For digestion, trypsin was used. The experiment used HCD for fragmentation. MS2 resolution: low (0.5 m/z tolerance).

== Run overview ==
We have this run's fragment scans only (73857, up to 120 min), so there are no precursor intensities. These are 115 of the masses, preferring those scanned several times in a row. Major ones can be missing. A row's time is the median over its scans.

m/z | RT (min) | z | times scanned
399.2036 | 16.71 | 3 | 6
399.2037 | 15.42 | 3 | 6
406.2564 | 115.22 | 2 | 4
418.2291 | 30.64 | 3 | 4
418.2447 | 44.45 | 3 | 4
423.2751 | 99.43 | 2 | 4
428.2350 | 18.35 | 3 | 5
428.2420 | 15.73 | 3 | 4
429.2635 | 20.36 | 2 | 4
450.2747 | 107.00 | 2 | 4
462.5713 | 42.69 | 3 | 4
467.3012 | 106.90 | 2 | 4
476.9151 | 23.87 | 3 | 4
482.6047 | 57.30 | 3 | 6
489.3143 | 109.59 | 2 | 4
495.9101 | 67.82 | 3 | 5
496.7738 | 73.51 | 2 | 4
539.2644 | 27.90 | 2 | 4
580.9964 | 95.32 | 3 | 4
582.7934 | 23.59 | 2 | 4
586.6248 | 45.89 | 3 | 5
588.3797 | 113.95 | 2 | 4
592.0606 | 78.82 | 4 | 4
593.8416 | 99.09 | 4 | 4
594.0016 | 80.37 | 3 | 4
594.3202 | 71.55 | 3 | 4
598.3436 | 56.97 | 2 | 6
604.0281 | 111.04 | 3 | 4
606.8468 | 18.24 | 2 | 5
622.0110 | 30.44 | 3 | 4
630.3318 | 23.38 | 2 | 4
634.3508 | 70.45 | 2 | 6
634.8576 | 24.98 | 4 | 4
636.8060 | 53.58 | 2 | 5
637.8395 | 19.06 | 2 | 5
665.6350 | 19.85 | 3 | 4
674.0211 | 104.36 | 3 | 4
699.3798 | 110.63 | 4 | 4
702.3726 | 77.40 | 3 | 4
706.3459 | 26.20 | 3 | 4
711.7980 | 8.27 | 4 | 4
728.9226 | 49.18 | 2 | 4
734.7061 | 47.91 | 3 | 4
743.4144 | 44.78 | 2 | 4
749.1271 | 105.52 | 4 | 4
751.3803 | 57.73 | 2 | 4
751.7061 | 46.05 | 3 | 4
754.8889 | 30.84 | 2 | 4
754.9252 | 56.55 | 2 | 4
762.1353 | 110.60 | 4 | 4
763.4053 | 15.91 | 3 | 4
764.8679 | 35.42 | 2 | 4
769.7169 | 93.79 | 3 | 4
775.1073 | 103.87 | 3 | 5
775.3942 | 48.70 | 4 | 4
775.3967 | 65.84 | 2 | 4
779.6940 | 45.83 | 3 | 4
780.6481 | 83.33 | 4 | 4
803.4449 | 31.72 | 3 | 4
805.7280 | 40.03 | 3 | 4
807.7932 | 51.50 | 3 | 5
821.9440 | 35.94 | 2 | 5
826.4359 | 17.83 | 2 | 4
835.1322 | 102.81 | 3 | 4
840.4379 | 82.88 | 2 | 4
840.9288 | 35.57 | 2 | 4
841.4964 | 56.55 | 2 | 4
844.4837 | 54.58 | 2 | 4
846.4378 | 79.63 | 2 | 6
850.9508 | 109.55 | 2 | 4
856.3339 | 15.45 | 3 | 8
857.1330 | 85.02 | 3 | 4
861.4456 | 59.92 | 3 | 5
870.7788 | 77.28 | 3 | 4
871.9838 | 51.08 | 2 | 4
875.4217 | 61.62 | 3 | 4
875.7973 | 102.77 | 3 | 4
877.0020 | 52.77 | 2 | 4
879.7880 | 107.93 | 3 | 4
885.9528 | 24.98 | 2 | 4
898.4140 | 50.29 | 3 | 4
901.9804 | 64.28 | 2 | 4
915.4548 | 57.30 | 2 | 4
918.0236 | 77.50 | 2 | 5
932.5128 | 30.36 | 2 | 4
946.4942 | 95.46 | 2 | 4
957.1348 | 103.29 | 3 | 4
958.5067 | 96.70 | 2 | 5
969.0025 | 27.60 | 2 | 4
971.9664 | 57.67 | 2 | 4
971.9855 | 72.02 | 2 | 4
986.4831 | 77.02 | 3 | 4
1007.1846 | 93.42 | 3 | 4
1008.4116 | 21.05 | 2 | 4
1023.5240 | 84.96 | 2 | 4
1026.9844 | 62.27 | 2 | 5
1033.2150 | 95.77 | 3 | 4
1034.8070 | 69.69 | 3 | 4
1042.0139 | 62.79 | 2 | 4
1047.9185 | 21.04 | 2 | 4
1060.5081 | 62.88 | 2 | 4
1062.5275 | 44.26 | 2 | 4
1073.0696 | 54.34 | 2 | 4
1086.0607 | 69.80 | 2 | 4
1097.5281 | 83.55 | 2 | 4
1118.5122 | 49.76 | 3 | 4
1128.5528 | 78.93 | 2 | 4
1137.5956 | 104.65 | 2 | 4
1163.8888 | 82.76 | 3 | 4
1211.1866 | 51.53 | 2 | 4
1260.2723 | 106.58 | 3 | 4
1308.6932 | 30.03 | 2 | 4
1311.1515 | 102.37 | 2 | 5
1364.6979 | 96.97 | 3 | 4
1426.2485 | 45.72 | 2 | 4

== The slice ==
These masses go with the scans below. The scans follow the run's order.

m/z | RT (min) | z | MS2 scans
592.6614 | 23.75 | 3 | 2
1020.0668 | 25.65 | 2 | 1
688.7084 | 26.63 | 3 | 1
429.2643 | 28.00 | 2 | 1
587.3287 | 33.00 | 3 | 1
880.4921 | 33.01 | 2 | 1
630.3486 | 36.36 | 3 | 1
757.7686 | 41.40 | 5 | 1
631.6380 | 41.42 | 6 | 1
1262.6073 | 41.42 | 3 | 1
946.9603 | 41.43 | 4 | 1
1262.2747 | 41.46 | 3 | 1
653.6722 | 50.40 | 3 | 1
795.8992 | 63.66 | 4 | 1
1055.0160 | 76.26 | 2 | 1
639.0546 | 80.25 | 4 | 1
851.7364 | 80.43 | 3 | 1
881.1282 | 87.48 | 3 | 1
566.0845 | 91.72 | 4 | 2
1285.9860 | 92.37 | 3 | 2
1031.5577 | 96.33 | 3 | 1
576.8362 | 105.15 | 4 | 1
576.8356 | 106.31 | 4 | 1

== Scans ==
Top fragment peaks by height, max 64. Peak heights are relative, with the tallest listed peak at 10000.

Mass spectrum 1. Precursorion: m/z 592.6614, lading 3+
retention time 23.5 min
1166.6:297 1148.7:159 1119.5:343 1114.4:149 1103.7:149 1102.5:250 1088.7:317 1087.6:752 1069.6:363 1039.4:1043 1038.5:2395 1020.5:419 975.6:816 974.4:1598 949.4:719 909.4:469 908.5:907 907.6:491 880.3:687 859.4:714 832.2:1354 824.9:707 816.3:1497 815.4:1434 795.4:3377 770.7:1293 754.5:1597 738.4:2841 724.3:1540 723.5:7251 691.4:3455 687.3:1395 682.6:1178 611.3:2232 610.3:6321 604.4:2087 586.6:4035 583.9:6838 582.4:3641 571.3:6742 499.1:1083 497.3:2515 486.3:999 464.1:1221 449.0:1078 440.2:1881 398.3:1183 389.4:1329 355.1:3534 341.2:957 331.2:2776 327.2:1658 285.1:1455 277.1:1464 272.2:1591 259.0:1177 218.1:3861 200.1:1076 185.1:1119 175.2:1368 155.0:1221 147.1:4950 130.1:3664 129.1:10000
Best match: RGLLGIKGTEM(ox)SADIAK 0.99
Ions assigned:
147.1 y1
218.1 y2
331.2 y3
259.0 y5^2
604.4 y6
880.3 y8
1038.5 y10
1166.6 y11
583.9 y11^2
327.2 b3
497.3 b5
610.3 b6
738.4 b7
795.4 b8
398.3 b8^2
449.0 b9^2
723.5 b14^2
815.4 b16^2
200.1 y2-H2O
1020.5 y10-H2O
582.4 a6
129.1 a1 or y1-H2O
611.3 b6 iso1
1039.4 y10 iso1

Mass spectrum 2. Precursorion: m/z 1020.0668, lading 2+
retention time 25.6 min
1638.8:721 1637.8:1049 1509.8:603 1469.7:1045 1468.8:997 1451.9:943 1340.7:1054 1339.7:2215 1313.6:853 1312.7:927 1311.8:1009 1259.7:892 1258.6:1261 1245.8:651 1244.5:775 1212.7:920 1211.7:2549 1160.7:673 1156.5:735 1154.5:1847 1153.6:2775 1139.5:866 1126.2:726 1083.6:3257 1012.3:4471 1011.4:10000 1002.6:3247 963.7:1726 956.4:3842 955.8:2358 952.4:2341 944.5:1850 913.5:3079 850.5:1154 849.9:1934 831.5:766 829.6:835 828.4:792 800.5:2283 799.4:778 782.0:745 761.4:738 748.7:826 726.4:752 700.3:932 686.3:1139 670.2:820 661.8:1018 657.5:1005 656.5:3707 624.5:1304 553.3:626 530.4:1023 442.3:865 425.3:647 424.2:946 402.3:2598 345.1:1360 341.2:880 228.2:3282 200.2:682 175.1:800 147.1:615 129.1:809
Best match: LNITEEQQAVLNRKGPTK 0.99
Ions assigned:
147.1 y1
345.1 y3
402.3 y4
530.4 y5
686.3 y6
800.5 y7
913.5 y8
1083.6 y10
1211.7 y11
1339.7 y12
670.2 y12^2
1468.8 y13
799.4 y14^2
849.9 y15^2
963.7 y17^2
228.2 b2
341.2 b3
442.3 b4
700.3 b6
828.4 b7
956.4 b8
1509.8 b13
1637.8 b14
129.1 y1-H2O
424.2 b4-H2O
553.3 b5-H2O
200.2 a2
1011.4 p-H2O^2
1212.7 y11 iso1
1340.7 y12 iso1
1469.7 y13 iso1
1638.8 b14 iso1

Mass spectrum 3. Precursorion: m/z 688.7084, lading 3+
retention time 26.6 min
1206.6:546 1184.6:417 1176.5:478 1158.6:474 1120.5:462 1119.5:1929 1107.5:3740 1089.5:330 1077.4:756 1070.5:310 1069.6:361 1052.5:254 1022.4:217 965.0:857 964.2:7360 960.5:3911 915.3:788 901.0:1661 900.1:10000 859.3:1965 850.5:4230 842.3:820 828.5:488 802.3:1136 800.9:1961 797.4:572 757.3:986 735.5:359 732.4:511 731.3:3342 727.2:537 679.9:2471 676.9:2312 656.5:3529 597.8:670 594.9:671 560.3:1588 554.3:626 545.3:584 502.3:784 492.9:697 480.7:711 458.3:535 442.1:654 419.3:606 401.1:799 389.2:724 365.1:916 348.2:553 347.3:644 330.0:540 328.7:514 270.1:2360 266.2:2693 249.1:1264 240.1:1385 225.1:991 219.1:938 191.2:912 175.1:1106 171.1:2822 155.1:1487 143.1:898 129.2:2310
Best match: HQVVFLRDQAITPQQQR 0.99
Ions assigned:
175.1 y1
656.5 y5
328.7 y5^2
757.3 y6
1069.6 y9
1184.6 y10
800.9 y13^2
850.5 y14^2
900.1 y15^2
964.2 y16^2
266.2 b2
365.1 b3
597.8 b10^2
249.1 b2-NH3
347.3 b3-H2O
1176.5 b10-H2O
1070.5 y9 iso1

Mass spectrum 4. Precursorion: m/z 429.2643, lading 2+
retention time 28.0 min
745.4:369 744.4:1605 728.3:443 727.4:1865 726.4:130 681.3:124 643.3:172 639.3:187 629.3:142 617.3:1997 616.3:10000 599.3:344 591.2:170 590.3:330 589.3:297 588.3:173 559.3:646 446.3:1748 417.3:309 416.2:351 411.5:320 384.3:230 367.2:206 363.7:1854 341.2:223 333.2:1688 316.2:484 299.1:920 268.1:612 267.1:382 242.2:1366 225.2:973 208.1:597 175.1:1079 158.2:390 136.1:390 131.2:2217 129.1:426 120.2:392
Best match: LQGLLGTR 0.99
Ions assigned:
175.1 y1
333.2 y3
446.3 y4
559.3 y5
616.3 y6
744.4 y7
242.2 b2
299.1 b3
316.2 y3-NH3
599.3 y6-NH3
727.4 y7-NH3
363.7 y7-H2O^2
225.2 b2-NH3
384.3 a4
617.3 y6 iso1
728.3 y7-NH3 iso1
745.4 y7 iso1

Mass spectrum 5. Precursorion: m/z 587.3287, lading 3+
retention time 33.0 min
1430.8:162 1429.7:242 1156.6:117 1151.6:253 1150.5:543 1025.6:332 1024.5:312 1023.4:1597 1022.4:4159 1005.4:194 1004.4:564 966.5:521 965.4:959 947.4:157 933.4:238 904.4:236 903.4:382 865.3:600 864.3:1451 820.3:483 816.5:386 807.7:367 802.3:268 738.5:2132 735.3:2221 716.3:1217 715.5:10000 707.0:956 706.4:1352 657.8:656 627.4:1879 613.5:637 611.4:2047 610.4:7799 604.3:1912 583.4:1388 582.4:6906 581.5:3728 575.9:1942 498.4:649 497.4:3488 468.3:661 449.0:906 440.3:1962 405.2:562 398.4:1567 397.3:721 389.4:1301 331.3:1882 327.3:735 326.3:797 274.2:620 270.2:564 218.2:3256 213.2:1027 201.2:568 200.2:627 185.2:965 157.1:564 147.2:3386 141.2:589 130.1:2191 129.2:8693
Compared with scan 1, this peptide measures about 16.00 Da lighter. The peaks in common include that scan's b6, b7, b8^2, b9^2, y1, y2, y3 and y6. Shifted by that mass, divided by the ion's charge: that scan's b14^2 to 715.5, b16^2 to 807.7, y8 to 864.3, y10 to 1022.4, y11 to 1150.5.
Best match: RGLLGIKGTEMSADIAK 0.99
Ions assigned:
147.2 y1
218.2 y2
331.3 y3
604.3 y6
735.3 y7
864.3 y8
965.4 y9
1022.4 y10
1150.5 y11
575.9 y11^2
802.3 y16^2
327.3 b3
440.3 b4
497.4 b5
610.4 b6
738.5 b7
398.4 b8^2
449.0 b9^2
1025.6 b10
1156.6 b11
657.8 b13^2
1429.7 b14
715.5 b14^2
807.7 b16^2
200.2 y2-H2O
947.4 y9-H2O
1004.4 y10-H2O
389.4 b8-H2O^2
613.5 b12-H2O^2
706.4 b14-H2O^2
582.4 a6
129.2 a1 or y1-H2O
581.5 p-H2O^3
498.4 b5 iso1
611.4 b6 iso1
865.3 y8 iso1
966.5 y9 iso1
1005.4 y10-H2O iso1
1023.4 y10 iso1
1151.6 y11 iso1
1430.8 b14 iso1

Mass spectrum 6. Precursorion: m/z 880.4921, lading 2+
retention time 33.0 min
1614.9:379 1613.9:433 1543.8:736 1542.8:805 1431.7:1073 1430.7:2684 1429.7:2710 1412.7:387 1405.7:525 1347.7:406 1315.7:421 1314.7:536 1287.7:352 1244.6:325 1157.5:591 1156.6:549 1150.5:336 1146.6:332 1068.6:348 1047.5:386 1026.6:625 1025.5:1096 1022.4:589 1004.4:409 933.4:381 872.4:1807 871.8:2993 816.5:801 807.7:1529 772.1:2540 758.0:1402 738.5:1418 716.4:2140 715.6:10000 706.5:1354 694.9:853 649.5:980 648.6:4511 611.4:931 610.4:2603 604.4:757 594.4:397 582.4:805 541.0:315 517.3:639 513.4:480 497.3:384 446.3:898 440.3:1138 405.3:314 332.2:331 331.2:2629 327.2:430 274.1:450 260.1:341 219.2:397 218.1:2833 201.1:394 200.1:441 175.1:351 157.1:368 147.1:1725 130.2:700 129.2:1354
Same neutral mass as scan 5, in a different charge state and at about the same time. Recurring here: that scan's b14^2, b16^2, y1, y2, y3, y6, y10 and y11.
Best match: RGLLGIKGTEMSADIAK 0.99
Ions assigned:
147.1 y1
218.1 y2
331.2 y3
446.3 y4
517.3 y5
604.4 y6
1022.4 y10
1150.5 y11
327.2 b3
440.3 b4
497.3 b5
610.4 b6
738.5 b7
1025.5 b10
1156.6 b11
1314.7 b13
1429.7 b14
715.6 b14^2
1542.8 b15
772.1 b15^2
1613.9 b16
807.7 b16^2
200.1 y2-H2O
1004.4 y10-H2O
1412.7 b14-NH3
706.5 b14-H2O^2
582.4 a6
129.2 a1 or y1-H2O
871.8 p-H2O^2
872.4 p-NH3^2
611.4 b6 iso1
1026.6 b10 iso1
1315.7 b13 iso1
1430.7 b14 iso1
1543.8 b15 iso1
1614.9 b16 iso1

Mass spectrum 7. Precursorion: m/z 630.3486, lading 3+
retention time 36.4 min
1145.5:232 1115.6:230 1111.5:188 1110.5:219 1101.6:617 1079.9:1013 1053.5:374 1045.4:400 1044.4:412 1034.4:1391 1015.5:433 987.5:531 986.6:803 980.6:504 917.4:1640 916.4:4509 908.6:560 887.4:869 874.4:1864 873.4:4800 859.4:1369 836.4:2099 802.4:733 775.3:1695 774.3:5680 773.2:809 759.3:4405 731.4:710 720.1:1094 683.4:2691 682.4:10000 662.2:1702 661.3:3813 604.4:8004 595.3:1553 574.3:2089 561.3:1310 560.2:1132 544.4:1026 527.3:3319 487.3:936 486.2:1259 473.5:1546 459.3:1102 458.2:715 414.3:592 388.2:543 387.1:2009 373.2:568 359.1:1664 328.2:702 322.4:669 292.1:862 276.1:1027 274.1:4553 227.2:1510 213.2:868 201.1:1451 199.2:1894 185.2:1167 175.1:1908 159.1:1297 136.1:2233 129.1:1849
Best match: RVVVLDPGHGGIDTGAIGR 0.99
Ions assigned:
175.1 y1
574.3 y6
802.4 y8
859.4 y9
916.4 y10
1053.5 y11
527.3 y11^2
1110.5 y12
604.4 y13^2
682.4 b6
836.4 b8
544.4 b11^2
773.2 b16^2
328.2 y3-NH3
595.3 y13-H2O^2
129.1 a1
683.4 b6 iso1
917.4 y10 iso1
1111.5 y12 iso1

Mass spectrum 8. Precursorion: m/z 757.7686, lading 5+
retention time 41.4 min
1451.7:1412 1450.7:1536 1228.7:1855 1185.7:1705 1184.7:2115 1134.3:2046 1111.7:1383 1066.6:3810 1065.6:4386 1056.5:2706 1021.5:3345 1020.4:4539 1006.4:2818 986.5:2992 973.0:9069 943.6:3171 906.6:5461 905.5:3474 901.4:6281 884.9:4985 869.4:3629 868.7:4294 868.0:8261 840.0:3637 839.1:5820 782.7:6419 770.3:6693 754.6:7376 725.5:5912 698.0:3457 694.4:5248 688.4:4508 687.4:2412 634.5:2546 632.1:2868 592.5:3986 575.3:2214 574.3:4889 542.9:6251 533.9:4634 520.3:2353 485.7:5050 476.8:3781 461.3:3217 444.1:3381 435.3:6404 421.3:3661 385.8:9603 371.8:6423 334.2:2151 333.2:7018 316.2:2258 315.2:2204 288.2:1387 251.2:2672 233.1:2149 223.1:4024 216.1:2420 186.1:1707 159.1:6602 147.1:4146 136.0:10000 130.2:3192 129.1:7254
Best match: YSAHSSHVTNVSFTHNDSHLISTGGKDMSIIQWK 0.99
Ions assigned:
147.1 y1
333.2 y2
461.3 y3
574.3 y4
288.2 y4^2
687.4 y5
905.5 y7
1020.4 y8
632.1 y11^2
1450.7 y13
634.5 y17^3
1065.6 y19^2
1134.3 y20^2
1184.7 y21^2
901.4 y24^3
973.0 y26^3
251.2 b2
770.3 b7
385.8 b7^2
869.4 b8
435.3 b8^2
485.7 b9^2
542.9 b10^2
592.5 b11^2
986.5 b18^2
1111.7 b20^2
129.1 y1-H2O
315.2 y2-H2O
316.2 y2-NH3
233.1 b2-H2O
223.1 a2
839.1 y15^2 or y22^3
1056.5 y19-H2O^2 or a10
136.0 imm Y
159.1 imm W
575.3 y4 iso1
1021.5 y8 iso1
1451.7 y13 iso1

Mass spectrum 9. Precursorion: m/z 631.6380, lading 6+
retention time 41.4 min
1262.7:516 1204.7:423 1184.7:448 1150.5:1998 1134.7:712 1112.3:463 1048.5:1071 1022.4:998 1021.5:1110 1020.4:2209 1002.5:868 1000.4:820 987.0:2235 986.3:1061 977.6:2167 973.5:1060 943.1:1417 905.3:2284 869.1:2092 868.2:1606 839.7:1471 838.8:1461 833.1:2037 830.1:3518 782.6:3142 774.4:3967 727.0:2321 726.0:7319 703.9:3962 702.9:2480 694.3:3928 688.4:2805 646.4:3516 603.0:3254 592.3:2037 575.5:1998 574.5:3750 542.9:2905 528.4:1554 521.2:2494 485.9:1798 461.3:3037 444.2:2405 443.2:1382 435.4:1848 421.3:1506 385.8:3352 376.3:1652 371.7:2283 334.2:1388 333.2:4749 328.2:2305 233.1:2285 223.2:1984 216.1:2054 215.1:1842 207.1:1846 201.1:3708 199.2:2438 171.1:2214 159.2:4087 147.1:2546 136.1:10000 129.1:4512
Same neutral mass as scan 8, at another charge and at about the same time. The peaks in common include that scan's b11^2, b18^2, y1, y2, y3, y4, y8 and y21^2.
Best match: YSAHSSHVTNVSFTHNDSHLISTGGKDMSIIQWK 0.90
Ions assigned:
147.1 y1
333.2 y2
461.3 y3
574.5 y4
774.4 y6
1020.4 y8
1262.7 y11
726.0 y13^2
782.6 y14^2
1184.7 y21^2
868.2 y23^3
385.8 b7^2
435.4 b8^2
485.9 b9^2
542.9 b10^2
592.3 b11^2
943.1 b17^2
986.3 b18^2
703.9 b19^3
129.1 y1-H2O
443.2 y3-H2O
444.2 y3-NH3
1002.5 y8-H2O
233.1 b2-H2O
977.6 b18-H2O^2
223.2 a2
136.1 imm Y
159.2 imm W
1021.5 y8 iso1

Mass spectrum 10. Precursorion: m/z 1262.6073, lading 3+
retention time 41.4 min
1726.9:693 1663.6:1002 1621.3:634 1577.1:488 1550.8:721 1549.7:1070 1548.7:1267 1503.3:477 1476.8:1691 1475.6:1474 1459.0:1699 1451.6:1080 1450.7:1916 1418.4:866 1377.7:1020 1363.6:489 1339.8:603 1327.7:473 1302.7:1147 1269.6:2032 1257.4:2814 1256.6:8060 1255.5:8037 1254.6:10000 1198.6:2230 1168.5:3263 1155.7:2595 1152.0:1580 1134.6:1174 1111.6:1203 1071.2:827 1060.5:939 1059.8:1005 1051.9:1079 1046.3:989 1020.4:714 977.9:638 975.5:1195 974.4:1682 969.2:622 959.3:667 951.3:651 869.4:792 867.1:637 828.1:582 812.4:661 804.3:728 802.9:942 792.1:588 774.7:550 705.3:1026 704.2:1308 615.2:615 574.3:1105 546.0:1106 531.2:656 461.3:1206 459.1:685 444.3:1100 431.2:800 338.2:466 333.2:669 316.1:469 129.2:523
Best match: YSAHSSHVTNVSFTHNDSHLISTGGKDMSIIQWK at M+1 0.55; YSAHSSHVTNVSFTHN(deam)DSHLISTGGKDMSIIQWK 0.25; YSAHSSHVTN(deam)VSFTHNDSHLISTGGKDMSIIQWK 0.05
Ions assigned (best match):
333.2 y2
461.3 y3
574.3 y4
1020.4 y8
1363.6 y12
1450.7 y13
951.3 y17^2
1134.6 y20^2
1459.0 y26^2
1577.1 y28^2
1051.9 y28^3
459.1 b4
546.0 b5
869.4 b8
1111.6 b20^2
1168.5 b21^2
1071.2 b30^3
1726.9 b32^2
1152.0 b32^3
129.2 y1-H2O
316.1 y2-NH3
615.2 b6-H2O
431.2 a4
1256.6 p-H2O^3
1451.6 y13 iso1

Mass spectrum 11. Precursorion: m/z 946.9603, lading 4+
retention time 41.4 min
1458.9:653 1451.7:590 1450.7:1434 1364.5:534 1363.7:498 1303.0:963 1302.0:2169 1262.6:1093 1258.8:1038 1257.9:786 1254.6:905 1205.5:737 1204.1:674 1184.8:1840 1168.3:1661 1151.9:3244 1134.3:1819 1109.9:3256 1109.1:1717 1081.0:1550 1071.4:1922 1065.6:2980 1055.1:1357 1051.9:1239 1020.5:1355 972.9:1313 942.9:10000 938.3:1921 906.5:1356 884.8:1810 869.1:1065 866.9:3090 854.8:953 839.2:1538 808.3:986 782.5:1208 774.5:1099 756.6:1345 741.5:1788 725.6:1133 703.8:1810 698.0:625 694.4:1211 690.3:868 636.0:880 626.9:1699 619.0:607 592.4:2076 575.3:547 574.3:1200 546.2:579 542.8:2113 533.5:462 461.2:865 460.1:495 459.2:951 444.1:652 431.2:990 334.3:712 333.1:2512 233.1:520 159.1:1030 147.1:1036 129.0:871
The same neutral mass as scan 8, in a different charge state and at about the same time. Recurring here: that scan's y3, y4, y8, y13, y19^2, y20^2, y21^2 and y26^3.
Best match: YSAHSSHVTNVSFTHNDSHLISTGGKDMSIIQWK 0.99
Ions assigned:
147.1 y1
333.1 y2
461.2 y3
574.3 y4
774.5 y6
1020.5 y8
1205.5 y10
1262.6 y11
1363.7 y12
1450.7 y13
782.5 y14^2
1065.6 y19^2
1134.3 y20^2
756.6 y20^3
1184.8 y21^2
1302.0 y23^2
1458.9 y26^2
972.9 y26^3
1109.9 y30^3
459.2 b4
546.2 b5
542.8 b10^2
592.4 b11^2
636.0 b12^2
1055.1 b19^2
703.8 b19^3
741.5 b20^3
1168.3 b21^2
808.3 b22^3
1071.4 b30^3
1109.1 b31^3
1151.9 b32^3
129.0 y1-H2O
233.1 b2-H2O
431.2 a4
839.2 y22^3 or y15^2
159.1 imm W
575.3 y4 iso1
1364.5 y12 iso1
1451.7 y13 iso1

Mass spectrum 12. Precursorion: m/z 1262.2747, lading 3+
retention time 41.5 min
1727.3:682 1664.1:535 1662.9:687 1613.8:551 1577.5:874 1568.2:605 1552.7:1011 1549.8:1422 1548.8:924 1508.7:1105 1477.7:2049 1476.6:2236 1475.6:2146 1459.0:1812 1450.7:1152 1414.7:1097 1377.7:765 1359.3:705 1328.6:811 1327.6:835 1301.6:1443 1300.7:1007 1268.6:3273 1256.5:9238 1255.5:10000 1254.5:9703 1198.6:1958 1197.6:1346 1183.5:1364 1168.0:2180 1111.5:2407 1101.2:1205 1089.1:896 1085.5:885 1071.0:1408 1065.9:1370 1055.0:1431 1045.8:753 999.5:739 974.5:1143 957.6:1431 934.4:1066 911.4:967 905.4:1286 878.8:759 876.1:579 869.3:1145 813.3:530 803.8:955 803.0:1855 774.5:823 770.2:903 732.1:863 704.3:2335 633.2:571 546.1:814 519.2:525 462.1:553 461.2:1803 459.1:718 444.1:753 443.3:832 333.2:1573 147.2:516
The same neutral mass as scan 8, at another charge and at about the same time. The peaks in common include that scan's b8, b20^2, y1, y2, y3, y7, y13 and y19^2.
Best match: YSAHSSHVTNVSFTHNDSHLISTGGKDMSIIQWK 0.90
Ions assigned:
147.2 y1
333.2 y2
461.2 y3
774.5 y6
905.4 y7
1450.7 y13
1065.9 y19^2
1301.6 y23^2
1459.0 y26^2
1508.7 y27^2
459.1 b4
546.1 b5
633.2 b6
770.2 b7
869.3 b8
1183.5 b11
1055.0 b19^2
1111.5 b20^2
1168.0 b21^2
1549.8 b29^2
1662.9 b31^2
443.3 y3-H2O
999.5 y18-H2O^2
934.4 b17-NH3^2 or b17-H2O^2
462.1 y3 iso1

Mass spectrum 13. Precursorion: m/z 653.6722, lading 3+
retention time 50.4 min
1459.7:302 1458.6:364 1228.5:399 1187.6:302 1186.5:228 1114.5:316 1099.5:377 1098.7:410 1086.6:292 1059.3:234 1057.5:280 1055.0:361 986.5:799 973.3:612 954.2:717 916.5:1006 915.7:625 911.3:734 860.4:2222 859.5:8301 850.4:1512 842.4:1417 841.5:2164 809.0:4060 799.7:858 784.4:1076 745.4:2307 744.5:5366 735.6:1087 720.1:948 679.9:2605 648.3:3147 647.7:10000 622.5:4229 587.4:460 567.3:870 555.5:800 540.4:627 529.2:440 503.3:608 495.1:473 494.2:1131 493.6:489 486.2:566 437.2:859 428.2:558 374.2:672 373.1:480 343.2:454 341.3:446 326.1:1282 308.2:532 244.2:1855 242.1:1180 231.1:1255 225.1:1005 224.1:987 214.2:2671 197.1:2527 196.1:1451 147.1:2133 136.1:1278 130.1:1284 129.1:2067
Best match: QLTEEDGVRSVIEENIK 0.99
Ions assigned:
147.1 y1
374.2 y3
503.3 y4
373.1 y6^2
1186.5 y10
622.5 y11^2
679.9 y12^2
744.5 y13^2
809.0 y14^2
859.5 y15^2
242.1 b2
343.2 b3
437.2 b8^2
129.1 y1-H2O
486.2 y4-NH3
735.6 y13-H2O^2
224.1 b2-H2O
225.1 b2-NH3
326.1 b3-NH3
720.1 b13-H2O^2
784.4 b14-H2O^2
841.5 b15-H2O^2
214.2 a2
850.4 b15^2 or y15-H2O^2
647.7 p-H2O^3

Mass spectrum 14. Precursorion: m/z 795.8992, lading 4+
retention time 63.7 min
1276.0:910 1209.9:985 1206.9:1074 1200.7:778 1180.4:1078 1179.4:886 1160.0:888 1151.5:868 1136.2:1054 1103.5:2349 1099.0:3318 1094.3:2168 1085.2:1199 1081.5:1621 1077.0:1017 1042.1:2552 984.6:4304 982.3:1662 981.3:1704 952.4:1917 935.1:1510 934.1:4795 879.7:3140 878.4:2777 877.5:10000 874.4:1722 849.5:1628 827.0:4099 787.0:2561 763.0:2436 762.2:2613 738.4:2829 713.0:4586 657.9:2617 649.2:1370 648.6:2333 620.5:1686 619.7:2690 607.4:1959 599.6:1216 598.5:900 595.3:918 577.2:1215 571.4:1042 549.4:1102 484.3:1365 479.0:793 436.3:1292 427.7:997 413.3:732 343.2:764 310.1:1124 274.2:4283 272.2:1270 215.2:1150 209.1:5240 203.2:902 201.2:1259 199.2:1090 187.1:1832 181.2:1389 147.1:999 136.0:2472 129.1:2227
Best match: KFAHSNGQLN(deam)DTLTEVADGTLRDLGHDVR 0.35; KFAHSN(deam)GQLNDTLTEVADGTLRDLGHDVR 0.25; KFAHSNGQLNDTLTEVADGTLRDLGHDVR at M+1 0.20; KFAHSNGQ(deam)LNDTLTEVADGTLRDLGHDVR 0.05
Ions assigned (best match):
274.2 y2
713.0 y13^2
827.0 y15^2
877.5 y16^2
934.1 y17^2
984.6 y18^2
484.3 b4
571.4 b5
343.2 b6^2
607.4 b11^2
657.9 b12^2
648.6 b18^3
1081.5 b10-NH3
1042.1 y19^2 or b20-H2O^2

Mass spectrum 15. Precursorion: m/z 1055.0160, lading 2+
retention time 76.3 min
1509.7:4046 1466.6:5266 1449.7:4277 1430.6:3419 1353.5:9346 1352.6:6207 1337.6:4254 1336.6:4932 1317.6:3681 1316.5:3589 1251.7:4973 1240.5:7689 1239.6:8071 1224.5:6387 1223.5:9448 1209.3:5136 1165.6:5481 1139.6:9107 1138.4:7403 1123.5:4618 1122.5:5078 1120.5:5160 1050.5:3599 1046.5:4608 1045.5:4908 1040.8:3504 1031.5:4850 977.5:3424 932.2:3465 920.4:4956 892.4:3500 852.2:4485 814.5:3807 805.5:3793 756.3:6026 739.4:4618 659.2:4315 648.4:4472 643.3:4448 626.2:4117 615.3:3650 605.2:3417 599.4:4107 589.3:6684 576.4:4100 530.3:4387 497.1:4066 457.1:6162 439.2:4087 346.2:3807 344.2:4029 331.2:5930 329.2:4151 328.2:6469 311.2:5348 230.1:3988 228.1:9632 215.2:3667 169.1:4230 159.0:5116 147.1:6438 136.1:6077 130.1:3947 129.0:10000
Best match: unassigned

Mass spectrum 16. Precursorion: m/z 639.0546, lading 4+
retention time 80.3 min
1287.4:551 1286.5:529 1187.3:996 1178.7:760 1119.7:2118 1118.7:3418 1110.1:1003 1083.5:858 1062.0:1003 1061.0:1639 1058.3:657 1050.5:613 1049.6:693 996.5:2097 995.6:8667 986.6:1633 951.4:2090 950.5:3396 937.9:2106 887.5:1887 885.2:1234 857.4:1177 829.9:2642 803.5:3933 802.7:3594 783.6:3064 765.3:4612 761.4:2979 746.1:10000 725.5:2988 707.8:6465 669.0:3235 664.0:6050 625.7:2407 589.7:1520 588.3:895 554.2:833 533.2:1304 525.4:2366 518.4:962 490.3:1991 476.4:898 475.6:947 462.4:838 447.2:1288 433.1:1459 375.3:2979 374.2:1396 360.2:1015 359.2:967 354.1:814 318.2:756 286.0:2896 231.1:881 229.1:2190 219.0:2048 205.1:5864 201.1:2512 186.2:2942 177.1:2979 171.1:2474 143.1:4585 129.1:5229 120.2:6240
Best match: FGIDMN(deam)TDHTLEEVGKQFDVTR 0.95
Ions assigned:
375.3 y3
490.3 y4
765.3 y6
447.2 y7^2
950.5 y8
1049.6 y9
525.4 y9^2
1178.7 y10
589.7 y10^2
761.4 y13^2
829.9 y14^2
887.5 y15^2
937.9 y16^2
995.6 y17^2
664.0 y17^3
1061.0 y18^2
707.8 y18^3
1118.7 y19^2
746.1 y19^3
205.1 b2
318.2 b3
433.1 b4
802.7 b14^2
986.6 y17-H2O^2
177.1 a2
120.2 imm F
951.4 y8 iso1

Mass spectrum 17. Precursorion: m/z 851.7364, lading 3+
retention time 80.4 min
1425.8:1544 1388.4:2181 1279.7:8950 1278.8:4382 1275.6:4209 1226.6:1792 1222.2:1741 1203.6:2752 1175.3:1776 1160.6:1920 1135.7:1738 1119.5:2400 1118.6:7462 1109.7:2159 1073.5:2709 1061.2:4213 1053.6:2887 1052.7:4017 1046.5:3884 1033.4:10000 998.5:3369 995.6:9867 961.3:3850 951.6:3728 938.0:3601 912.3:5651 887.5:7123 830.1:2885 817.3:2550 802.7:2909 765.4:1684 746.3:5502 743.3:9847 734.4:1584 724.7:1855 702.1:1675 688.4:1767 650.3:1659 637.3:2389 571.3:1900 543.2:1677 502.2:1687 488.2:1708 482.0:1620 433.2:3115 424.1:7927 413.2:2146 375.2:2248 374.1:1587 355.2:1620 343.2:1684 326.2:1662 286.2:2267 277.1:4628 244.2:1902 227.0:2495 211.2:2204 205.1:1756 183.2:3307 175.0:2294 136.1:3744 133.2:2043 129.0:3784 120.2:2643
Same neutral mass as scan 16, in a different charge state and at about the same time. Recurring here: scan 16's y6, y14^2, y15^2, y16^2, y17^2, y18^2, y19^2 and y19^3.
Best match: FGIDMN(deam)TDHTLEEVGKQFDVTR 0.95
Ions assigned:
175.0 y1
375.2 y3
637.3 y5
765.4 y6
830.1 y14^2
887.5 y15^2
938.0 y16^2
995.6 y17^2
1061.2 y18^2
1118.6 y19^2
746.3 y19^3
1175.3 y20^2
1203.6 y21^2
205.1 b2
433.2 b4
688.4 b12^2
1160.6 y10-H2O
1109.7 y19-H2O^2
802.7 b14^2 or y21^3
120.2 imm F

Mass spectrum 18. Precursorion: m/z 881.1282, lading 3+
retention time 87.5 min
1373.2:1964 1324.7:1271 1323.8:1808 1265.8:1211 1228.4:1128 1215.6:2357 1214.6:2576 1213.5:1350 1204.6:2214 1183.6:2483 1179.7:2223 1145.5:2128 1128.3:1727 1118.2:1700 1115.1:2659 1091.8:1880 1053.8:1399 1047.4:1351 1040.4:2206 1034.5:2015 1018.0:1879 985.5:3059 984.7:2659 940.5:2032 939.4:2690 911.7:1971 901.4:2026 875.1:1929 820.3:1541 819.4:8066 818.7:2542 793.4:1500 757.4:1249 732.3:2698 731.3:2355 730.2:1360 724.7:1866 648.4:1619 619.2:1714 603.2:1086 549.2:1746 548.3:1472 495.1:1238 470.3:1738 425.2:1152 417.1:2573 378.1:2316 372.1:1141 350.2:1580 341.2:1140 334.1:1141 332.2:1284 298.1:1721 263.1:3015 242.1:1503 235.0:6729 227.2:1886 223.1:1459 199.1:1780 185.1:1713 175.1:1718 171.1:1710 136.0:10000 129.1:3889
Best match: RWIFGAPPAGEITVDEGATAAILER at M+1 0.40
Ions assigned:
175.1 y1
417.1 y3
901.4 y9
1145.5 y11
730.2 y14^2
603.2 b4
731.3 b6
648.4 b12^2
129.1 a1

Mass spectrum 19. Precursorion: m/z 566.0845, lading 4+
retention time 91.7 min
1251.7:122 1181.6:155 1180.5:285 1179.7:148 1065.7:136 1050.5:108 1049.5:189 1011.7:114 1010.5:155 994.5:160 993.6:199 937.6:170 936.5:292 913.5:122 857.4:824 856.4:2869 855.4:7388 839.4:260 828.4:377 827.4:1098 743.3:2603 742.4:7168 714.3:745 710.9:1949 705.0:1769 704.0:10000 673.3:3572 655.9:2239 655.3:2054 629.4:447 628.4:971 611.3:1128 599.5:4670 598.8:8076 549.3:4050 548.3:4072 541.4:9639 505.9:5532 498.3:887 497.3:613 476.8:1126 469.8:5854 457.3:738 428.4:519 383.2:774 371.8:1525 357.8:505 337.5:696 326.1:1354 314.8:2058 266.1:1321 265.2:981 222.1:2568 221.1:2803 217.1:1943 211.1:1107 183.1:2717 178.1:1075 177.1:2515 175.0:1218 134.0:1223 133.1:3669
Best match: MLIRVEIPIDAPGIDALLRR 0.99
Ions assigned:
175.0 y1
628.4 y5
314.8 y5^2
913.5 y8
457.3 y8^2
505.9 y9^2
541.4 y10^2
598.8 y11^2
655.3 y12^2
704.0 y13^2
469.8 y13^3
673.3 y18^3
710.9 y19^3
742.4 b6
371.8 b6^2
855.4 b7
428.4 b7^2
476.8 b8^2
1180.5 b10
1251.7 b11
611.3 y5-NH3
839.4 y7-NH3
497.3 b4-NH3
217.1 a2
714.3 a6
827.4 a7
629.4 y5 iso1
1181.6 b10 iso1

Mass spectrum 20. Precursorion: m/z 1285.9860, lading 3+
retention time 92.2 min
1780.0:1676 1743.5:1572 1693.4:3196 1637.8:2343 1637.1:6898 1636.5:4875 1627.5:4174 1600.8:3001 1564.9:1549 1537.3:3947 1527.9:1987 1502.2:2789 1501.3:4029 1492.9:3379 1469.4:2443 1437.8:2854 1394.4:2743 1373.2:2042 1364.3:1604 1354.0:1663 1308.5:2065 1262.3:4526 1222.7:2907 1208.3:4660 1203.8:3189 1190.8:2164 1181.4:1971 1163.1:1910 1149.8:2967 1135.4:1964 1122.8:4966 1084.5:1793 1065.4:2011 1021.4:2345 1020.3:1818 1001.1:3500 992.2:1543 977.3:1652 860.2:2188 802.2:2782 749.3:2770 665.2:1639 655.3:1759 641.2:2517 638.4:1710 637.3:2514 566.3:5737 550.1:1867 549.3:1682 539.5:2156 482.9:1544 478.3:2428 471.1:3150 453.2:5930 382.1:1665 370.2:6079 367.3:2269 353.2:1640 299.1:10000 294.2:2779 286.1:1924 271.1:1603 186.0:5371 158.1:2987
Best match: NALATIAQAQEESLGDNKPADDLLN(deam)LEGVDRDLAFK 0.65; NALATIAQAQEESLGDN(deam)KPADDLLNLEGVDRDLAFK 0.25; NALATIAQAQEESLGDNKPADDLLNLEGVDRDLAFK at M+1 0.05
Ions assigned (best match):
294.2 y2
478.3 y4
749.3 y6
1020.3 y9
860.2 y15^2
1065.4 y19^2
1122.8 y20^2
1208.3 y22^2
1308.5 y24^2
1373.2 y25^2
1437.8 y26^2
1537.3 y28^2
1637.1 y30^2
1693.4 y31^2
1163.1 y32^3
186.0 b2
299.1 b3
370.2 b4
471.1 b5
655.3 b7
1354.0 b26^2
1364.3 y25-H2O^2
453.2 b5-H2O
566.3 b6-H2O
637.3 b7-H2O
158.1 a2
271.1 a3

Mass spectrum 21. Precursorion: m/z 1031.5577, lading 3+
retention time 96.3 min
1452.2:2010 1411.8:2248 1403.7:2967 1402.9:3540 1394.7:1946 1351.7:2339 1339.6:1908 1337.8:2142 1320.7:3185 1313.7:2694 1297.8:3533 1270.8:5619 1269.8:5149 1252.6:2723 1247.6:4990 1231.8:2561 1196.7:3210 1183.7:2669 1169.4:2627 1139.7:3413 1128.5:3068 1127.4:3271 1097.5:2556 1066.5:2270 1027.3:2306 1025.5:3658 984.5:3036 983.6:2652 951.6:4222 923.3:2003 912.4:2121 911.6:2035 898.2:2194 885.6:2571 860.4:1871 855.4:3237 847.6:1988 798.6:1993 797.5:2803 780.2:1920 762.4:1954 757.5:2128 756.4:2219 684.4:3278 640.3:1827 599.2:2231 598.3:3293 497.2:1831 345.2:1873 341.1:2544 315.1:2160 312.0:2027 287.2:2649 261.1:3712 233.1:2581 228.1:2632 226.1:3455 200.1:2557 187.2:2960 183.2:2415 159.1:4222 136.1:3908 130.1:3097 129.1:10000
Best match: TGKPITPEAENAADWVLNSLADLPQAIKK at M+2 0.80; TGKPITPEAEN(deam)AADWVLNSLADLPQAIKK at M+1 0.10
A deamidated peptide is hard to tell from a heavier isotope of the unmodified one.
Ions assigned (best match):
684.4 y6
797.5 y7
912.4 y8
983.6 y9
1183.7 y11
756.4 y21^3
1247.6 y23^2
1402.9 y26^2
287.2 b3
497.2 b5
598.3 b6
129.1 y1-H2O
1252.6 b24^2 or a13
1297.8 y12 or y24^2

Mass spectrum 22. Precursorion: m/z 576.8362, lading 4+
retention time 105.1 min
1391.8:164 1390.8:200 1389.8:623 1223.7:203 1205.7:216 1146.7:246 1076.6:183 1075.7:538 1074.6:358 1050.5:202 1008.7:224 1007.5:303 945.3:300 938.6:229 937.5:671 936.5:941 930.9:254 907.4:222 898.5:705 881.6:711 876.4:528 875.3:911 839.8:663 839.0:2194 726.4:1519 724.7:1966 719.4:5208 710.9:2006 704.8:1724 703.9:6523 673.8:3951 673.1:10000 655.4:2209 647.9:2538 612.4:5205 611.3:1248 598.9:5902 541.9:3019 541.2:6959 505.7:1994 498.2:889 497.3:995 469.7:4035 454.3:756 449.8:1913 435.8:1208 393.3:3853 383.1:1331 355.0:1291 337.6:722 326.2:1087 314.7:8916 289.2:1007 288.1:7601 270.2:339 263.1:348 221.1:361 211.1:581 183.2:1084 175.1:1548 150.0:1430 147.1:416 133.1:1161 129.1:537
Best match: (carb)-MLIRVEIPIDAPGIDALLRR 0.25
Ions assigned:
314.7 y5^2
505.7 y9^2
541.2 y10^2
598.9 y11^2
655.4 y12^2
703.9 y13^2
469.7 y13^3
673.1 y18^3
288.1 b2
393.3 b6^2
898.5 b7
449.8 b7^2
1223.7 b10
612.4 b10^2
647.9 b11^2
1391.8 b12
724.7 b13^2
839.0 b15^2
930.9 b17^2
611.3 y5-NH3
726.4 y6-NH3
1389.8 y13-NH3
383.1 b3-H2O
881.6 b7-NH3
1205.7 b10-H2O
147.1 a1
175.1 y1 or b1
710.9 b19^3 or y19^3
1390.8 y13-NH3 iso1

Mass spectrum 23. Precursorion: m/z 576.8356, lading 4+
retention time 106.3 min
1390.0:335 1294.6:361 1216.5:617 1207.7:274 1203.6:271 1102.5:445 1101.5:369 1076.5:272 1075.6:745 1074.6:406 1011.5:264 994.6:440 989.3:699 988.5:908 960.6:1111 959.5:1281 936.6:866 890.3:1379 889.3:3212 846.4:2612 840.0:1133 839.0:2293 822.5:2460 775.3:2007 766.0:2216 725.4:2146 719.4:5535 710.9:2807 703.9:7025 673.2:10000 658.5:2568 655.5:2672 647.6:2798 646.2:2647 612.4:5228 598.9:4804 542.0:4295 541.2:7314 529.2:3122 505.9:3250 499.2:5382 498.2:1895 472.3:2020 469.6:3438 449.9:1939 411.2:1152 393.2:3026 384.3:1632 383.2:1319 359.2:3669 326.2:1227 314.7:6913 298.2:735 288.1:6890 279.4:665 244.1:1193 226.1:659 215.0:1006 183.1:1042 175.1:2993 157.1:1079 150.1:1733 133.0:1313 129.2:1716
Best match: (carb)-MLIRVEIPIDAPGIDALLRR 0.45
Ions assigned:
314.7 y5^2
505.9 y9^2
541.2 y10^2
598.9 y11^2
655.5 y12^2
703.9 y13^2
469.6 y13^3
673.2 y18^3
288.1 b2
393.2 b6^2
449.9 b7^2
498.2 b8^2
612.4 b10^2
1294.6 b11
839.0 b15^2
157.1 y1-H2O
383.2 b3-H2O
175.1 y1 or b1
710.9 y19^3 or b19^3
725.4 y6-H2O or b13^2

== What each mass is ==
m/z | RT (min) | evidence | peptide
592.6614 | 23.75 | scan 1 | RGLLGIKGTEM(ox)SADIAK
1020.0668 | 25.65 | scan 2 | LNITEEQQAVLNRKGPTK
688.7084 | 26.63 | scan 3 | HQVVFLRDQAITPQQQR
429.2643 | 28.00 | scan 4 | LQGLLGTR
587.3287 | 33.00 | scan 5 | RGLLGIKGTEMSADIAK
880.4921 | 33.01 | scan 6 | RGLLGIKGTEMSADIAK
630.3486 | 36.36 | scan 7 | RVVVLDPGHGGIDTGAIGR
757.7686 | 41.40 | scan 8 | YSAHSSHVTNVSFTHNDSHLISTGGKDMSIIQWK
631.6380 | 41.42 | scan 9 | YSAHSSHVTNVSFTHNDSHLISTGGKDMSIIQWK
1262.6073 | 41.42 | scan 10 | YSAHSSHVTNVSFTHNDSHLISTGGKDMSIIQWK at M+1 (modification uncertain)
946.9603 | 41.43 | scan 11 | YSAHSSHVTNVSFTHNDSHLISTGGKDMSIIQWK
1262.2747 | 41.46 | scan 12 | YSAHSSHVTNVSFTHNDSHLISTGGKDMSIIQWK
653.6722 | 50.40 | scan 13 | QLTEEDGVRSVIEENIK
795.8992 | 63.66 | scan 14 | KFAHSNGQLN(deam)DTLTEVADGTLRDLGHDVR (modification uncertain)
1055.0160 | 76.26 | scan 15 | unlabelled
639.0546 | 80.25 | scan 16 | FGIDMN(deam)TDHTLEEVGKQFDVTR
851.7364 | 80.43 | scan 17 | FGIDMN(deam)TDHTLEEVGKQFDVTR
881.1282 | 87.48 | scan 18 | RWIFGAPPAGEITVDEGATAAILER at M+1 (only a guess)
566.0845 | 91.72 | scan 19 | MLIRVEIPIDAPGIDALLRR
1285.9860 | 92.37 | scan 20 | NALATIAQAQEESLGDNKPADDLLN(deam)LEGVDRDLAFK (modification uncertain)
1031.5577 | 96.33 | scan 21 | TGKPITPEAENAADWVLNSLADLPQAIKK at M+2 (uncertain)
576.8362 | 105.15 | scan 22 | (carb)-MLIRVEIPIDAPGIDALLRR (only a guess)
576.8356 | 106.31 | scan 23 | (carb)-MLIRVEIPIDAPGIDALLRR (only a guess)